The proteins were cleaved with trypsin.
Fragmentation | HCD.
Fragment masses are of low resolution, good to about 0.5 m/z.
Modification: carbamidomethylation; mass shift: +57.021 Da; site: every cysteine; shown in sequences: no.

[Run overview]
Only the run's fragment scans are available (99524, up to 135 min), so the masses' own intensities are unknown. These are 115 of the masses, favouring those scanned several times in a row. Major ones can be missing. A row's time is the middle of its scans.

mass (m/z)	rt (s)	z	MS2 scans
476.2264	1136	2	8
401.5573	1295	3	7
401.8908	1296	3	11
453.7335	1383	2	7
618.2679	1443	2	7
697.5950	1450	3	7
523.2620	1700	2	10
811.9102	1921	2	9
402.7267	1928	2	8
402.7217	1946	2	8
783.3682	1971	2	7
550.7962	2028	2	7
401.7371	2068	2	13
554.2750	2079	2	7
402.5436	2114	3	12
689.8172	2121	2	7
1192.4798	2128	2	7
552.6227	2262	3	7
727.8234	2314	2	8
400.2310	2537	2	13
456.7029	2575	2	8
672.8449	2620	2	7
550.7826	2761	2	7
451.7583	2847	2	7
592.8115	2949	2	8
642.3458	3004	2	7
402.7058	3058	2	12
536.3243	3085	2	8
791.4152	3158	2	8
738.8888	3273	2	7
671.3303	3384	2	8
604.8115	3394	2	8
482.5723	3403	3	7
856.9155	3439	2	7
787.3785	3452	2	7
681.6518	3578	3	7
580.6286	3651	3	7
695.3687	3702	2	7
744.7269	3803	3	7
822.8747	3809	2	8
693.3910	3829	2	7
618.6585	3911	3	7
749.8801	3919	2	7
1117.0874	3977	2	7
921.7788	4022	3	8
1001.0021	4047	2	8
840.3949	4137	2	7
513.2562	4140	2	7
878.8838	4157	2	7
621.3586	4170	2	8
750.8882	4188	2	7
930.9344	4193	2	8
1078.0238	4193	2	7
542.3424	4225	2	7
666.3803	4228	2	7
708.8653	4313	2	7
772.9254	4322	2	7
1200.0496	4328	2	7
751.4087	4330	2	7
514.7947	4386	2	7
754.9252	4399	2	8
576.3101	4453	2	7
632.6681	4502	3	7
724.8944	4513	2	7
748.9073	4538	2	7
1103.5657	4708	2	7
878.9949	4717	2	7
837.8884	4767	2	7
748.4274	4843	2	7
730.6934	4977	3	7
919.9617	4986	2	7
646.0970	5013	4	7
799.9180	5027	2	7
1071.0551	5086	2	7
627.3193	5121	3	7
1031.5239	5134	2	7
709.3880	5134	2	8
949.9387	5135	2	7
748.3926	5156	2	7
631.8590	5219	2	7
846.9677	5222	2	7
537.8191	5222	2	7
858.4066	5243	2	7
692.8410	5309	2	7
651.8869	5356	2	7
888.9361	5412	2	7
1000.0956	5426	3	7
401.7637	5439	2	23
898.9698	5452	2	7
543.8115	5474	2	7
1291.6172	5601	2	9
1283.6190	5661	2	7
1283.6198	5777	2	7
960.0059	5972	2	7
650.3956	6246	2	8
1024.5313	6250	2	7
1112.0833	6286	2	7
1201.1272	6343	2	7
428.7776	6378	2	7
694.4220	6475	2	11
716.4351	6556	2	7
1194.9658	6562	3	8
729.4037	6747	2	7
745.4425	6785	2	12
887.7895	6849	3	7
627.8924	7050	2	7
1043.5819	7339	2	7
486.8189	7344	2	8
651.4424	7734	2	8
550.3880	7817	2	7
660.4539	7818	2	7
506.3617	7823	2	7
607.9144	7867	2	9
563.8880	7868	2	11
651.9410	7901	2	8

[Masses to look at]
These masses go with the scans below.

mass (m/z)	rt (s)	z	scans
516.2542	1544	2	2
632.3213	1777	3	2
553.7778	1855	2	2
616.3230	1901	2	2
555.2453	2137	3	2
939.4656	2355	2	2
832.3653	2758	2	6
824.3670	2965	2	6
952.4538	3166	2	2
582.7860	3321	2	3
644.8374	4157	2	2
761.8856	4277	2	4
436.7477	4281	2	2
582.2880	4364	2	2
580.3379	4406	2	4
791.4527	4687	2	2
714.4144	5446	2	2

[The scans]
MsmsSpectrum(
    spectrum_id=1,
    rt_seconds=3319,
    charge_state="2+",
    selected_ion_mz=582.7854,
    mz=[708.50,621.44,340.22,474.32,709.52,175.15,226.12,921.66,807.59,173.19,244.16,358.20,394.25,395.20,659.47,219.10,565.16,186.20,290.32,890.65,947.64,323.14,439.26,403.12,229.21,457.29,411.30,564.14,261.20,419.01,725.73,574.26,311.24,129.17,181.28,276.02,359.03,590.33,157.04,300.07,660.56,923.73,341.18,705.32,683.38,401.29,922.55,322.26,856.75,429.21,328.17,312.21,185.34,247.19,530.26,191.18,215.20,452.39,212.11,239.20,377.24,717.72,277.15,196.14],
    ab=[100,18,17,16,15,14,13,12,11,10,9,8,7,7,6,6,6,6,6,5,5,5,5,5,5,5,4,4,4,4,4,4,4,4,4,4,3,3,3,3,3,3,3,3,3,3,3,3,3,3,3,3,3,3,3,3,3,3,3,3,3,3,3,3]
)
Assignments:
175.15	y(1)
290.32	y(2)
474.32	y(4)
621.44	y(5)
708.50	y(6)
807.59	y(7)
921.66	y(8)
244.16	b(2)
358.20	b(3)
226.12	b(2)-H2O
340.22	b(3)-H2O
439.26	b(4)-H2O
429.21	a(4)
709.52	y(6) 13C
922.55	y(8) 13C
Putative IDs:
* ENNVSFALDR, 0.99

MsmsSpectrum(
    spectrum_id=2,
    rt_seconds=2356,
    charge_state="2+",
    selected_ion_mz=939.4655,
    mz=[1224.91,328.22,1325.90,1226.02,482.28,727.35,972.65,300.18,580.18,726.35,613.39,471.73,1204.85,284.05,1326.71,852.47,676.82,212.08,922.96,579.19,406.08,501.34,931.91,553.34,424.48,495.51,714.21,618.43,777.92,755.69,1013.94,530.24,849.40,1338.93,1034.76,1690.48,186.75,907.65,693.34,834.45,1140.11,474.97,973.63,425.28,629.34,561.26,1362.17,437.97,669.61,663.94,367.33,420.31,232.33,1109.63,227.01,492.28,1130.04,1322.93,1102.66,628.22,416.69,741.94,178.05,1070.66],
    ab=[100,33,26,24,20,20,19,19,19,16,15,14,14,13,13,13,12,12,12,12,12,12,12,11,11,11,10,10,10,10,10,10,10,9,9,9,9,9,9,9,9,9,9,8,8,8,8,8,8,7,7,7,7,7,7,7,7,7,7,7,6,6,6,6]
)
Assignments:
471.73	y(4)
1224.91	y(12)
1325.90	y(13)
424.48	b(5)
553.34	b(6)
669.61	y(6)-NH3
1109.63	y(11)-H2O
907.65	a(10)
1226.02	y(12) 13C
1326.71	y(13) 13C
Putative IDs:
* [Gln->pyro-Glu]-QGASPETPPSEAGTNPVKK, 0.60

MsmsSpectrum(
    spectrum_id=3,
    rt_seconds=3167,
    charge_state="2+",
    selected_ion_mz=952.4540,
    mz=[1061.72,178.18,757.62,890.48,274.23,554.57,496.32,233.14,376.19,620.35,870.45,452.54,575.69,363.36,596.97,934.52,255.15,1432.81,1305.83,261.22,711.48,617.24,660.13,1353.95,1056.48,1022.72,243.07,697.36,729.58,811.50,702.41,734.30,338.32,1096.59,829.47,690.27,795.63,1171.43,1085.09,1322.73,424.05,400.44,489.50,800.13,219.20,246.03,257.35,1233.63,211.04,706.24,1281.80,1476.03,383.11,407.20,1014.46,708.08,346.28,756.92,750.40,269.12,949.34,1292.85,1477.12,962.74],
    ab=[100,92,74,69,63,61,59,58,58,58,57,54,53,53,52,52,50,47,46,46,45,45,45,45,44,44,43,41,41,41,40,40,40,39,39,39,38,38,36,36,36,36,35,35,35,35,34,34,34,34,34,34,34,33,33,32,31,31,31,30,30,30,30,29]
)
Assignments:
274.23	y(2)
706.24	y(6)
890.48	y(8)
1061.72	y(10)
1432.81	y(15)
243.07	b(2)
1014.46	b(11)
697.36	b(7)-H2O
Putative IDs:
* IETQGSVGAGNALSDDDVR, 0.90

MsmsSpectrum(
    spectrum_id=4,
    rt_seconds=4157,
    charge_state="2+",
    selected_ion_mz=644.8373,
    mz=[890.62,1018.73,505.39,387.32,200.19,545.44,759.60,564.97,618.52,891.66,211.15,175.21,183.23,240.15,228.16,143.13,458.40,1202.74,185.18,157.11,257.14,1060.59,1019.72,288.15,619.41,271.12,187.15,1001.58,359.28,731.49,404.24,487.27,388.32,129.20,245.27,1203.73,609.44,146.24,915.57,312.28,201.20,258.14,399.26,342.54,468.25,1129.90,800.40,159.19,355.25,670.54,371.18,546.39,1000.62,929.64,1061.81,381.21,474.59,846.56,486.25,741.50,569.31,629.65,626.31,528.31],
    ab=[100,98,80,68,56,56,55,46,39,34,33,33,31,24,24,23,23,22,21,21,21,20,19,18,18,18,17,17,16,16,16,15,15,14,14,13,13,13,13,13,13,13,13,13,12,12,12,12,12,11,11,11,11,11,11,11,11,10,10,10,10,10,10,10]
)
Assignments:
175.21	y(1)
288.15	y(2)
458.40	y(4)
545.44	y(5)
759.60	y(7)
890.62	y(8)
1018.73	y(9)
609.44	y(11)^2+
143.13	b(2)
399.26	b(4)
1001.58	b(10)
157.11	y(1)-H2O
741.50	y(7)-H2O
1000.62	y(9)-H2O
381.21	b(4)-H2O
546.39	y(5) 13C
891.66	y(8) 13C
1019.72	y(9) 13C
Putative IDs:
* AAQQMDVSGLLR, 0.99

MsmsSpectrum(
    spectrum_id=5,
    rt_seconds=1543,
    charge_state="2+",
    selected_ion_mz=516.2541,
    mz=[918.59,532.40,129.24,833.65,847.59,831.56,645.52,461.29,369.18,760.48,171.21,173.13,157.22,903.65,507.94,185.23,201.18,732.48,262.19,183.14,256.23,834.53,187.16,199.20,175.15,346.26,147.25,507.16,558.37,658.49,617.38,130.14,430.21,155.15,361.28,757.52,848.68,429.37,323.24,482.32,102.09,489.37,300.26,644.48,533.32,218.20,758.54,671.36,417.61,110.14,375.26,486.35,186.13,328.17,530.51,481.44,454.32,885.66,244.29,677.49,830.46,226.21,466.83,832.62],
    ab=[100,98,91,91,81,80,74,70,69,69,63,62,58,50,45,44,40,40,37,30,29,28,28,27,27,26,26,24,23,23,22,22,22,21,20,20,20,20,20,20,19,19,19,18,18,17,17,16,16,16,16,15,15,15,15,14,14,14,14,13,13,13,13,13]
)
Assignments:
147.25	y(1)
218.20	y(2)
346.26	y(3)
461.29	y(4)
532.40	y(5)
645.52	y(6)
323.24	y(6)^2+
760.48	y(7)
831.56	y(8)
201.18	b(2)
129.24	y(1)-H2O
183.14	b(2)-H2O
369.18	b(4)-H2O
482.32	b(5)-H2O
102.09	a(1)
173.13	a(2)
244.29	a(3)
533.32	y(5) 13C
832.62	y(8) 13C
Putative IDs:
* EAADLADQAK, 0.99

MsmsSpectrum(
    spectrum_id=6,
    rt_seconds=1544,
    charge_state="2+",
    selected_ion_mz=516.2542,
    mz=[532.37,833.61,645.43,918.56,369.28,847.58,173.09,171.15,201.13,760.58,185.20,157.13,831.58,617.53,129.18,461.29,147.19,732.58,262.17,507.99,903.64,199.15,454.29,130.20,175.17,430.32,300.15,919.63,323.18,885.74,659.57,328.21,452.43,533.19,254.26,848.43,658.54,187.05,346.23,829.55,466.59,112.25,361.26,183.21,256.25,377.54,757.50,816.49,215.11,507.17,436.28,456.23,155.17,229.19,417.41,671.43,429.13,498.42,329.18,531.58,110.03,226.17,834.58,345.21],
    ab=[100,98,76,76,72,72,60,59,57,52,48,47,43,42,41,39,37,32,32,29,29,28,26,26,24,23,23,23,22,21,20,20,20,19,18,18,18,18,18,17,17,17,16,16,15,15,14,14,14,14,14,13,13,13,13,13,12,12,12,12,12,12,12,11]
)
The same precursor as scan 5 and at about the same time. Shared peaks include scan 5's b(2), y(1), y(3), y(4), y(5), y(6), y(7) and y(8).
Assignments:
147.19	y(1)
346.23	y(3)
461.29	y(4)
532.37	y(5)
645.43	y(6)
760.58	y(7)
831.58	y(8)
201.13	b(2)
129.18	y(1)-H2O
328.21	y(3)-H2O
183.21	b(2)-H2O
254.26	b(3)-H2O
369.28	b(4)-H2O
173.09	a(2)
533.19	y(5) 13C
Putative IDs:
* EAADLADQAK, 0.99

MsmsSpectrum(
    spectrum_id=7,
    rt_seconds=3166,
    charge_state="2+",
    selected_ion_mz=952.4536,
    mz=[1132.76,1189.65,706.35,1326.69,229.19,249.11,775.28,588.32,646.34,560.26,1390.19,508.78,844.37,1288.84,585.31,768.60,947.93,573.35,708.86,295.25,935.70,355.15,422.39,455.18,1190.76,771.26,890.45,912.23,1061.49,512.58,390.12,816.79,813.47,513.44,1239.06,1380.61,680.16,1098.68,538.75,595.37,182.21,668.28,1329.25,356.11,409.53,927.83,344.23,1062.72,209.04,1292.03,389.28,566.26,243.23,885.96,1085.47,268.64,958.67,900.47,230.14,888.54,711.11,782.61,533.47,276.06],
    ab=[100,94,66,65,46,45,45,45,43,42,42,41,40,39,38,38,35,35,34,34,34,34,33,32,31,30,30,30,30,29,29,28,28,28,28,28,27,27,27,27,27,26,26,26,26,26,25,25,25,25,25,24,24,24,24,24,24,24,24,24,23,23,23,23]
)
Same precursor as scan 3 and at about the same time. Shared peaks include scan 3's b(2), y(6), y(8) and y(10).
Assignments:
389.28	y(3)
706.35	y(6)
890.45	y(8)
1061.49	y(10)
1132.76	y(11)
1189.65	y(12)
595.37	y(12)^2+
1288.84	y(13)
243.23	b(2)
344.23	b(3)
900.47	b(10)
1085.47	b(12)
1190.76	y(12) 13C
Putative IDs:
* IETQGSVGAGNALSDDDVR, 0.99

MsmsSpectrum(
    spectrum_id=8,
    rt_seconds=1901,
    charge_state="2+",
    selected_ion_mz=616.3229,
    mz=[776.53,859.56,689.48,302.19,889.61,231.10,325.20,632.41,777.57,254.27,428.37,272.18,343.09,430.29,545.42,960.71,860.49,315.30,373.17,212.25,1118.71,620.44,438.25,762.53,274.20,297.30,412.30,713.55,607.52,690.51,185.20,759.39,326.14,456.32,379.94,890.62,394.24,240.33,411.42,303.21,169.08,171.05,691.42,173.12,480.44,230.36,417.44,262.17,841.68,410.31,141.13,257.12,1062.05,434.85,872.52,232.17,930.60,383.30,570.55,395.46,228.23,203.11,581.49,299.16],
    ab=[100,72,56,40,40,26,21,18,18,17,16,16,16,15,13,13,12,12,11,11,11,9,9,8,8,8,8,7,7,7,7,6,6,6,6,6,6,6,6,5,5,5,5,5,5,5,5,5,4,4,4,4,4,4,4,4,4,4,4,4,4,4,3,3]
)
Assignments:
417.44	y(4)
545.42	y(6)
632.41	y(7)
689.48	y(8)
776.53	y(9)
889.61	y(10)
960.71	y(11)
1118.71	y(13)
272.18	b(3)
456.32	b(5)
759.39	y(9)-NH3
872.52	y(10)-NH3
254.27	b(3)-H2O
325.20	b(4)-H2O
315.30	a(4)
428.37	a(5)
607.52	parent-H2O^2+
690.51	y(8) 13C
777.57	y(9) 13C
890.62	y(10) 13C
Putative IDs:
* LGTALSGSGANAGR, 0.99

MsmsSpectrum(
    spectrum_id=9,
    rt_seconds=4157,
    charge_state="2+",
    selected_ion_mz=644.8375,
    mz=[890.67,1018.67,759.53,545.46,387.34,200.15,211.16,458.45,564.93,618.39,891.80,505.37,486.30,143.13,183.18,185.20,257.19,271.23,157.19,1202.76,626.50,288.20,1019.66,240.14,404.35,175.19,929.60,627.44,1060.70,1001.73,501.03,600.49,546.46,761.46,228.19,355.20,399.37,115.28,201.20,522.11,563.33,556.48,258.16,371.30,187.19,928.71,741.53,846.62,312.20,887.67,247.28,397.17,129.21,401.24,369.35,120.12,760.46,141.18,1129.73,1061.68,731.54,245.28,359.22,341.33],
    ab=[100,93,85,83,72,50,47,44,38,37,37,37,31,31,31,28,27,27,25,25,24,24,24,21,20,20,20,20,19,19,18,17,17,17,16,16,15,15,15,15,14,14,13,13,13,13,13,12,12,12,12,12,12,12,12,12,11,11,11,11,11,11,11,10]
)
The same precursor as scan 4 and at about the same time. Shared peaks include scan 4's b(4), y(1), y(2), y(4), y(5), y(7), y(8) and y(9).
Assignments:
175.19	y(1)
288.20	y(2)
401.24	y(3)
458.45	y(4)
545.46	y(5)
759.53	y(7)
890.67	y(8)
1018.67	y(9)
143.13	b(2)
271.23	b(3)
399.37	b(4)
157.19	y(1)-H2O
626.50	y(6)-H2O
741.53	y(7)-H2O
115.28	a(2)
371.30	a(4)
546.46	y(5) 13C
760.46	y(7) 13C
891.80	y(8) 13C
1019.66	y(9) 13C
Putative IDs:
* AAQQMDVSGLLR, 0.99

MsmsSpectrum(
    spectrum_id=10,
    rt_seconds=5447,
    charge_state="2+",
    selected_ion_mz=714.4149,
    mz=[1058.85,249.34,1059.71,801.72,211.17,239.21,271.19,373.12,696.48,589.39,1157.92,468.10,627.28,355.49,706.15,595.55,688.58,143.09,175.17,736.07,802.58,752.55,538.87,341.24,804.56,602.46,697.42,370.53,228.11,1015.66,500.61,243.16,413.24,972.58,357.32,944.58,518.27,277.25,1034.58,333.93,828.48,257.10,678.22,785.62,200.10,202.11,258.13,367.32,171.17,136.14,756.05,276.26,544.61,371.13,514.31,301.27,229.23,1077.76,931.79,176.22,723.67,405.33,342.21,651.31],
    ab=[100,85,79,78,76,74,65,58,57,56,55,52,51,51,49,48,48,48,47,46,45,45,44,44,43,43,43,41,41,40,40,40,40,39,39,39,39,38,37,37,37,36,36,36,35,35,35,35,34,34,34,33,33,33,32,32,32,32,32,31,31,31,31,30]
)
Assignments:
175.17	y(1)
589.39	y(5)
688.58	y(6)
801.72	y(7)
1058.85	y(9)
1157.92	y(10)
143.09	b(2)
271.19	b(3)
627.28	b(6)
243.16	a(3)
802.58	y(7) 13C
1059.71	y(9) 13C
Putative IDs:
* AAQVQELVLSTLR, 0.99

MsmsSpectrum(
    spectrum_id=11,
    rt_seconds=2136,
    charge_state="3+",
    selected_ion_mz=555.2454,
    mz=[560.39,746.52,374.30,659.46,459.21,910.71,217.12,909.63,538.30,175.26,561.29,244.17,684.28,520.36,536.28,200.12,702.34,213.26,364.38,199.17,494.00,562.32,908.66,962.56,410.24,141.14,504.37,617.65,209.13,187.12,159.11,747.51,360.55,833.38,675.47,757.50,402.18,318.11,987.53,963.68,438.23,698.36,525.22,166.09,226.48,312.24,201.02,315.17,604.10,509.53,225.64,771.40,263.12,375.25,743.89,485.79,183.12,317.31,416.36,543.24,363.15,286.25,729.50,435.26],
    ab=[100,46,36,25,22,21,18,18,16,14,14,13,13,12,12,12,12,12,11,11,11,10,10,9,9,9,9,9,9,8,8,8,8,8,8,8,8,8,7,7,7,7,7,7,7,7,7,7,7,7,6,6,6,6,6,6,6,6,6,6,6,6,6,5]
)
Assignments:
175.26	y(1)
317.31	y(3)
159.11	y(3)^2+
374.30	y(4)
560.39	y(6)
659.46	y(7)
746.52	y(8)
962.56	y(10)
244.17	b(2)
702.34	b(6)
538.30	b(5)-NH3
684.28	b(6)-H2O
771.40	b(7)-H2O
987.53	b(9)-H2O
375.25	y(4) 13C
561.29	y(6) 13C
747.51	y(8) 13C
Putative IDs:
* ENPDVM[Oxidation]SESVGEGAAR, 0.99

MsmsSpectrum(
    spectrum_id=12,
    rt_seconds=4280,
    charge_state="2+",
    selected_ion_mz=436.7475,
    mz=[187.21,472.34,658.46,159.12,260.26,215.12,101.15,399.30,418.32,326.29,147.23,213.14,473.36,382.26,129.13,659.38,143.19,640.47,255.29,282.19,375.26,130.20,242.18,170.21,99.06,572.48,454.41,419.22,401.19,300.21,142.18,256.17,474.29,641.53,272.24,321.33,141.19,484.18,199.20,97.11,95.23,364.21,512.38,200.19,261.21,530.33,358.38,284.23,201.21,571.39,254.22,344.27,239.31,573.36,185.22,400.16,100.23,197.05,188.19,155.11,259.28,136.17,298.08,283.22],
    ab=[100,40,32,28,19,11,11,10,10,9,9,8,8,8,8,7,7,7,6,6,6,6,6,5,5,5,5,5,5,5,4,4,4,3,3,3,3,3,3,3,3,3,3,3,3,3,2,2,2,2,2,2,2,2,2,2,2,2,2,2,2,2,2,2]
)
Assignments:
147.23	y(1)
260.26	y(2)
375.26	y(3)
472.34	y(4)
658.46	y(5)
215.12	b(2)
401.19	b(3)
129.13	y(1)-H2O
454.41	y(4)-H2O
640.47	y(5)-H2O
187.21	a(2)
159.12	immonium W
473.36	y(4) 13C
641.53	y(5)-H2O 13C
659.38	y(5) 13C
Putative IDs:
* TLWPDLK, 0.99

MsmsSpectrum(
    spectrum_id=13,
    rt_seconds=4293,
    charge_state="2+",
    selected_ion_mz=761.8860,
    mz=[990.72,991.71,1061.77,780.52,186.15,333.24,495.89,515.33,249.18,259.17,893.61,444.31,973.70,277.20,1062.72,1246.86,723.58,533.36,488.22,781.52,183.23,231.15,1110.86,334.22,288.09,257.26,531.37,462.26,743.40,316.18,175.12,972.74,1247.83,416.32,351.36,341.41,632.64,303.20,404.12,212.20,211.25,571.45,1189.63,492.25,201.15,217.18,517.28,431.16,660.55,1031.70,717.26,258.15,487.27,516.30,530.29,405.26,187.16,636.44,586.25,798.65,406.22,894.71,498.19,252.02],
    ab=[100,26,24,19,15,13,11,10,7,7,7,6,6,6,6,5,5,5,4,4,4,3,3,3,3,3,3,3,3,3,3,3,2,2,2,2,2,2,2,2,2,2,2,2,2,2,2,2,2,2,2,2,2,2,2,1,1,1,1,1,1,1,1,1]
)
Assignments:
175.12	y(1)
303.20	y(2)
636.44	y(5)
723.58	y(6)
780.52	y(7)
893.61	y(8)
990.72	y(9)
495.89	y(9)^2+
1061.77	y(10)
1246.86	y(12)
277.20	b(2)
334.22	b(3)
462.26	b(4)
533.36	b(5)
743.40	b(7)
972.74	y(9)-H2O
973.70	y(9)-NH3
259.17	b(2)-H2O
316.18	b(3)-H2O
444.31	b(4)-H2O
515.33	b(5)-H2O
249.18	a(2)
781.52	y(7) 13C
894.71	y(8) 13C
991.71	y(9) 13C
1062.72	y(10) 13C
1247.83	y(12) 13C
Putative IDs:
* EFGQAPLGSSFVQR, 0.99

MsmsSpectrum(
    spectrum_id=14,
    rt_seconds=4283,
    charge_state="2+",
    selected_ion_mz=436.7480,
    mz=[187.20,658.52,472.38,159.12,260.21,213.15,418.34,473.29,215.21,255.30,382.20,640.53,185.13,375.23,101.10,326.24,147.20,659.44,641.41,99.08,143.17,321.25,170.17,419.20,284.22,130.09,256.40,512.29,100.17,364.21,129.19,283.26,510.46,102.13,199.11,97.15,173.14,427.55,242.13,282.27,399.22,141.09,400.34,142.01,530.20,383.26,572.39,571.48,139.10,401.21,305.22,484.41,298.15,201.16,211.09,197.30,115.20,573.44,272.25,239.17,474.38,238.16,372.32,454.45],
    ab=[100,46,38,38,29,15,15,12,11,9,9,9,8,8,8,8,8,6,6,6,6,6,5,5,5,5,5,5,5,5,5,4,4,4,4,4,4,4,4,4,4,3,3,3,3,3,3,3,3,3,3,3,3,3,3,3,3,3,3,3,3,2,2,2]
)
Same precursor as scan 12 and at about the same time. Recurring here: that scan's b(2), y(1), y(2), y(3), y(4) and y(5).
Assignments:
147.20	y(1)
260.21	y(2)
375.23	y(3)
472.38	y(4)
658.52	y(5)
215.21	b(2)
129.19	y(1)-H2O
187.20	a(2)
159.12	immonium W
473.29	y(4) 13C
659.44	y(5) 13C
Putative IDs:
* TLWPDLK, 0.98

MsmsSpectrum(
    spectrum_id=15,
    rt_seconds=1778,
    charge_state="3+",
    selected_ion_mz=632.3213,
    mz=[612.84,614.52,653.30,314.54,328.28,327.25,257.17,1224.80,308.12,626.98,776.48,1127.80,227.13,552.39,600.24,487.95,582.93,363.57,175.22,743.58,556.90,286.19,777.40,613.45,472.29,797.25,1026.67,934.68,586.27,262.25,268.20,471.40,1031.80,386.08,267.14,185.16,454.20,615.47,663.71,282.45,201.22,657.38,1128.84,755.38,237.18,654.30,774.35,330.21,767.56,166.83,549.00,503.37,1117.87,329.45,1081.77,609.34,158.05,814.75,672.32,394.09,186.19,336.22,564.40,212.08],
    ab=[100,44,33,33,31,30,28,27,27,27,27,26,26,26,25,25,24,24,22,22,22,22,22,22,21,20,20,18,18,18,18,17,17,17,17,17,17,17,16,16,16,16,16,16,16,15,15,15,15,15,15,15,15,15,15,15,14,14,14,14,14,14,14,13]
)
Assignments:
471.40	y(4)
743.58	y(7)
814.75	y(8)
472.29	y(9)^2+
1127.80	y(11)
564.40	y(11)^2+
1224.80	y(12)
612.84	y(12)^2+
663.71	y(13)^2+
776.48	y(15)^2+
257.17	b(3)
1081.77	b(11)
327.25	b(4)-NH3
552.39	b(6)-H2O
653.30	b(7)-H2O
654.30	b(7)-H2O 13C
1128.84	y(11) 13C
Putative IDs:
* QGASPETPPSEAGTNPVKK, 0.99

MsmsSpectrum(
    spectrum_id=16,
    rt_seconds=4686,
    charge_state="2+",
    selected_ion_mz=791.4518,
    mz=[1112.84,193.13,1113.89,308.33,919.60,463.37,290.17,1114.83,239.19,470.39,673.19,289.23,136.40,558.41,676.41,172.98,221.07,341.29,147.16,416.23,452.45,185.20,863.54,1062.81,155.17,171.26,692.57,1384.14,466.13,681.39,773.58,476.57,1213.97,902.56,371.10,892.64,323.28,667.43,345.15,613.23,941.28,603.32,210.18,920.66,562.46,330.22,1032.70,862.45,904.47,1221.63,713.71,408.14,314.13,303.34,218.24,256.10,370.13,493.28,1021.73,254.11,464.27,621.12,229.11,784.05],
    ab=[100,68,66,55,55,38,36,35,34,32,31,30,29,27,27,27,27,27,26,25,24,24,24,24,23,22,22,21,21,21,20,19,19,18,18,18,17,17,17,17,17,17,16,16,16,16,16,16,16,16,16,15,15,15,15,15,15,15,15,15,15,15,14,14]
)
Assignments:
303.34	y(2)
676.41	y(6)
902.56	y(8)
1112.84	y(10)
1213.97	y(11)
1384.14	y(13)
692.57	y(13)^2+
256.10	b(3)
470.39	b(5)
171.26	a(2)
341.29	a(4)
1113.89	y(10) 13C
Putative IDs:
* TPGLTPLILSTGQQR, 0.98

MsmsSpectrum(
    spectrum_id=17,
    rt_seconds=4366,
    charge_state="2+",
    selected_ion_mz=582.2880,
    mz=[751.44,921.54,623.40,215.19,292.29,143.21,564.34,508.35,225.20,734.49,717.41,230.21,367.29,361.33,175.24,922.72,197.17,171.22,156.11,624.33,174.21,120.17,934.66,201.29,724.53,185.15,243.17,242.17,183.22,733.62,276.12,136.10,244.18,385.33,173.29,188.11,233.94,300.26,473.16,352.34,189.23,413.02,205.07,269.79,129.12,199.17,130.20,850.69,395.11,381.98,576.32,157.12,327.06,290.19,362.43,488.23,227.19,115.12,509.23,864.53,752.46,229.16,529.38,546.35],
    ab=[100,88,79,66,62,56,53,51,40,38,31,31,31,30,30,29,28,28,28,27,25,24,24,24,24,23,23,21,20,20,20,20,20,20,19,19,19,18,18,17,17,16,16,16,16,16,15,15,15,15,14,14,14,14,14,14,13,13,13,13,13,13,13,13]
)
Assignments:
175.24	y(1)
290.19	y(2)
361.33	y(3)
508.35	y(4)
623.40	y(5)
751.44	y(6)
864.53	y(7)
921.54	y(8)
243.17	b(2)
300.26	b(3)
225.20	b(2)-H2O
215.19	a(2)
385.33	a(4)
120.17	immonium F
509.23	y(4) 13C
624.33	y(5) 13C
752.46	y(6) 13C
922.72	y(8) 13C
Putative IDs:
* ELGLQDFADR, 0.99

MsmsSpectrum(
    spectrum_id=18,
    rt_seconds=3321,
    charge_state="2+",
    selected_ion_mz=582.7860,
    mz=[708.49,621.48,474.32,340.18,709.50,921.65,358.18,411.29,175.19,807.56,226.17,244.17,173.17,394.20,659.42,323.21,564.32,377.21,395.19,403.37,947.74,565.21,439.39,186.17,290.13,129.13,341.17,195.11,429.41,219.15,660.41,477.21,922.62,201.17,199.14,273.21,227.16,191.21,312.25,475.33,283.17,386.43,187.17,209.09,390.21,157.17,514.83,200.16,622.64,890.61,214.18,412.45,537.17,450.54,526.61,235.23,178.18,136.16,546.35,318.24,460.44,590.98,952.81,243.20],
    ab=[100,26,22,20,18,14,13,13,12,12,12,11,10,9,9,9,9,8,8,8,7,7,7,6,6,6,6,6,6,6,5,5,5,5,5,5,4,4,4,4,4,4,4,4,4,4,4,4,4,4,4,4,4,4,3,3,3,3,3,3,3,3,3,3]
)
Same precursor as scan 1 and at about the same time. Shared peaks include that scan's b(2), b(3), y(1), y(4), y(5), y(6), y(7) and y(8).
Assignments:
175.19	y(1)
403.37	y(3)
474.32	y(4)
621.48	y(5)
708.49	y(6)
807.56	y(7)
921.65	y(8)
244.17	b(2)
358.18	b(3)
157.17	y(1)-H2O
273.21	y(2)-NH3
226.17	b(2)-H2O
340.18	b(3)-H2O
439.39	b(4)-H2O
475.33	y(4) 13C
622.64	y(5) 13C
709.50	y(6) 13C
922.62	y(8) 13C
Putative IDs:
* ENNVSFALDR, 0.99

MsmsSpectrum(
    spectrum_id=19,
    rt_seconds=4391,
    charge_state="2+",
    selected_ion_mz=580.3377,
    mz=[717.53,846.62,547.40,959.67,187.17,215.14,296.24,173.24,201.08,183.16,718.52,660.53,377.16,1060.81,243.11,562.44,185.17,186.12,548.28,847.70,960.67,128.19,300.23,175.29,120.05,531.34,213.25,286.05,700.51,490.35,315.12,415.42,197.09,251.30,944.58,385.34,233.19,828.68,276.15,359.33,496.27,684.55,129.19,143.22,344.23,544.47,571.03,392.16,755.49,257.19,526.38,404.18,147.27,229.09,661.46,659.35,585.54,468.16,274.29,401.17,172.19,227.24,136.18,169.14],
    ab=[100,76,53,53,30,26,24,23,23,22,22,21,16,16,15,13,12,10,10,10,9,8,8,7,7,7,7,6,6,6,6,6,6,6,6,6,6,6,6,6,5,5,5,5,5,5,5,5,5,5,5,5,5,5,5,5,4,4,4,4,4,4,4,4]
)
Assignments:
175.29	y(1)
276.15	y(2)
377.16	y(3)
490.35	y(4)
547.40	y(5)
274.29	y(5)^2+
660.53	y(6)
717.53	y(7)
846.62	y(8)
959.67	y(9)
1060.81	y(10)
201.08	b(2)
700.51	y(7)-NH3
183.16	b(2)-H2O
296.24	b(3)-H2O
173.24	a(2)
548.28	y(5) 13C
661.46	y(6) 13C
718.52	y(7) 13C
847.70	y(8) 13C
960.67	y(9) 13C
Putative IDs:
* VTLEGLGLTTR, 0.99

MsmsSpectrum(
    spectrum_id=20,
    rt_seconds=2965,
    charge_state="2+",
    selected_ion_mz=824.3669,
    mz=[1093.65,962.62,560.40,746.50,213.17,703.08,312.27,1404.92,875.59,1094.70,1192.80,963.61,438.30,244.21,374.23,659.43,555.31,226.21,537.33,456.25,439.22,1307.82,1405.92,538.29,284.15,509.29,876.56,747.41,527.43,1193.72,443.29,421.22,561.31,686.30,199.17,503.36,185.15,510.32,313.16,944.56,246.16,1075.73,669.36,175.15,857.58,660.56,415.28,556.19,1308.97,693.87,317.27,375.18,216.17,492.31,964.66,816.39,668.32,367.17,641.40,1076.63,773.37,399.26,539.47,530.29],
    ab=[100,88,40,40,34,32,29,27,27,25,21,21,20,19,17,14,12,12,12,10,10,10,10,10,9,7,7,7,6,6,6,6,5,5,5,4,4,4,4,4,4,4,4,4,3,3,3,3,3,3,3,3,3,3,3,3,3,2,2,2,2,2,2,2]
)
Relative to scan 11, the neutral mass is about 16.00 Da lighter. The peaks in common include scan 11's b(2), y(1), y(3), y(6), y(7), y(8) and y(10). Shifted by that mass: that scan's b(6) to 686.30.
Assignments:
175.15	y(1)
246.16	y(2)
317.27	y(3)
503.36	y(5)
560.40	y(6)
659.43	y(7)
746.50	y(8)
875.59	y(9)
962.62	y(10)
1093.65	y(11)
1192.80	y(12)
1307.82	y(13)
1404.92	y(14)
703.08	y(14)^2+
244.21	b(2)
456.25	b(4)
555.31	b(5)
686.30	b(6)
773.37	b(7)
641.40	y(7)-H2O
857.58	y(9)-H2O
944.56	y(10)-H2O
1075.73	y(11)-H2O
226.21	b(2)-H2O
438.30	b(4)-H2O
537.33	b(5)-H2O
668.32	b(6)-H2O
669.36	b(6)-NH3
216.17	a(2)
527.43	a(5)
556.19	b(5) 13C
561.31	y(6) 13C
660.56	y(7) 13C
747.41	y(8) 13C
876.56	y(9) 13C
963.61	y(10) 13C
1094.70	y(11) 13C
1193.72	y(12) 13C
1308.97	y(13) 13C
1405.92	y(14) 13C
Putative IDs:
* ENPDVMSESVGEGAAR, 0.99

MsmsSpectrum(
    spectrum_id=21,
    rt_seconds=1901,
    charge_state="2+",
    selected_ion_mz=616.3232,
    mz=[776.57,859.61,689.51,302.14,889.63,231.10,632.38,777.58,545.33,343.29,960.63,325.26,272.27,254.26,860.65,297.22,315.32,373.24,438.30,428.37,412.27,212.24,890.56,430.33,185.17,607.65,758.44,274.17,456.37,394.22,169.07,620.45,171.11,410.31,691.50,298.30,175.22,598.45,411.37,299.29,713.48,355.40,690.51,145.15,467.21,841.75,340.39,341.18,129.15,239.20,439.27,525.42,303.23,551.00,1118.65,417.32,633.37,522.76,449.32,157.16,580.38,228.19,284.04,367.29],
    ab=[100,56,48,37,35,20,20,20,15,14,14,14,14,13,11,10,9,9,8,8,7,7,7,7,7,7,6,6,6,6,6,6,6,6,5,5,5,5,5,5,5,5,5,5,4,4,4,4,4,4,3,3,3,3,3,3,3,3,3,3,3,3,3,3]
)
The same precursor as scan 8 and at about the same time. Shared peaks include scan 8's y(4), y(6), y(7), y(8), y(9), y(10), y(11) and y(13).
Assignments:
175.22	y(1)
417.32	y(4)
545.33	y(6)
632.38	y(7)
689.51	y(8)
776.57	y(9)
889.63	y(10)
960.63	y(11)
1118.65	y(13)
171.11	b(2)
272.27	b(3)
343.29	b(4)
456.37	b(5)
157.16	y(1)-H2O
758.44	y(9)-H2O
254.26	b(3)-H2O
325.26	b(4)-H2O
438.30	b(5)-H2O
525.42	b(6)-H2O
315.32	a(4)
428.37	a(5)
633.37	y(7) 13C
690.51	y(8) 13C
777.58	y(9) 13C
890.56	y(10) 13C
Putative IDs:
* LGTALSGSGANAGR, 0.99

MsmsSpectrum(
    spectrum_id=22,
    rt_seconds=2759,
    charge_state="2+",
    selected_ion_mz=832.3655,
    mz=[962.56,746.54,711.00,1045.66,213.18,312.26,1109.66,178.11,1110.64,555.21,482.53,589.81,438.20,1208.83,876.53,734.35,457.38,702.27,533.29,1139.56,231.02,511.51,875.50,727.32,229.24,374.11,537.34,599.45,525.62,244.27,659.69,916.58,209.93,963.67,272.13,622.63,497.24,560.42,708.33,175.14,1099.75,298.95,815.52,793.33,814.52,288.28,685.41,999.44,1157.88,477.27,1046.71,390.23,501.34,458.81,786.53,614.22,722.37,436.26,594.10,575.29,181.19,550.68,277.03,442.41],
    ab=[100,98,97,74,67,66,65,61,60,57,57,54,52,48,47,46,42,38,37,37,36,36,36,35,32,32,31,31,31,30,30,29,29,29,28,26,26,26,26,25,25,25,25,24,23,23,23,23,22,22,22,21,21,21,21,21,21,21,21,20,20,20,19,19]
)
Same neutral mass as scan 11, in a different charge state, but 10 min later. Shared peaks include that scan's b(2), b(6), y(1), y(6), y(7), y(8) and y(10).
Assignments:
175.14	y(1)
560.42	y(6)
659.69	y(7)
746.54	y(8)
875.50	y(9)
962.56	y(10)
1109.66	y(11)
1208.83	y(12)
711.00	y(14)^2+
244.27	b(2)
555.21	b(5)
702.27	b(6)
537.34	b(5)-H2O
685.41	b(6)-NH3
374.11	y(4) or y(8)^2+
438.20	b(4)-H2O or y(9)^2+
963.67	y(10) 13C
Putative IDs:
* ENPDVM[Oxidation]SESVGEGAAR, 0.99

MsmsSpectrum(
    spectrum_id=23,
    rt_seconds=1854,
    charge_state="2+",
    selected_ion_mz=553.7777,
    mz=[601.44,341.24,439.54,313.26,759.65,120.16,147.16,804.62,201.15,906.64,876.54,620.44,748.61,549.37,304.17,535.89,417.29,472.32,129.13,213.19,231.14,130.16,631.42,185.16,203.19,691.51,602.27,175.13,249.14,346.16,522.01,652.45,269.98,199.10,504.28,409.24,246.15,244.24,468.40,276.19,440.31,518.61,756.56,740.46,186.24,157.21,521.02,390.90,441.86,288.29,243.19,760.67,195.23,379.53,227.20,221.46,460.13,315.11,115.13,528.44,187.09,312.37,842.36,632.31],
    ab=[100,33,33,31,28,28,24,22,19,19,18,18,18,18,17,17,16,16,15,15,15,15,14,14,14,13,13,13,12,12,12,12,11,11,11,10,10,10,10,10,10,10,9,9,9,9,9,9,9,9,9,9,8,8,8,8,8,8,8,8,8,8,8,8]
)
Assignments:
147.16	y(1)
346.16	y(3)
417.29	y(4)
504.28	y(5)
601.44	y(6)
876.54	y(9)
231.14	b(2)
288.29	b(3)
129.13	y(1)-H2O
213.19	b(2)-H2O
341.24	b(4)-H2O
203.19	a(2)
120.16	immonium F
602.27	y(6) 13C
Putative IDs:
* ETGAFPSAAQK, 0.99

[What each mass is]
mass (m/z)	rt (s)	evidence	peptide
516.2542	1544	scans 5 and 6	EAADLADQAK
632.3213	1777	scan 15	QGASPETPPSEAGTNPVKK
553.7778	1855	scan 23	ETGAFPSAAQK
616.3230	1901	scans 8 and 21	LGTALSGSGANAGR
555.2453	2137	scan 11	ENPDVM[Oxidation]SESVGEGAAR
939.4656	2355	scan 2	[Gln->pyro-Glu]-QGASPETPPSEAGTNPVKK (uncertain)
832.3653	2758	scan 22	ENPDVM[Oxidation]SESVGEGAAR
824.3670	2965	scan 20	ENPDVMSESVGEGAAR
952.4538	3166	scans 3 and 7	IETQGSVGAGNALSDDDVR
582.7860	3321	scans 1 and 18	ENNVSFALDR
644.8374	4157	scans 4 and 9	AAQQMDVSGLLR
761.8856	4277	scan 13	EFGQAPLGSSFVQR
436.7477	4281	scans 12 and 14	TLWPDLK
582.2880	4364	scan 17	ELGLQDFADR
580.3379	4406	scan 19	VTLEGLGLTTR
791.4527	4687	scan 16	TPGLTPLILSTGQQR
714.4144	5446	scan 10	AAQVQELVLSTLR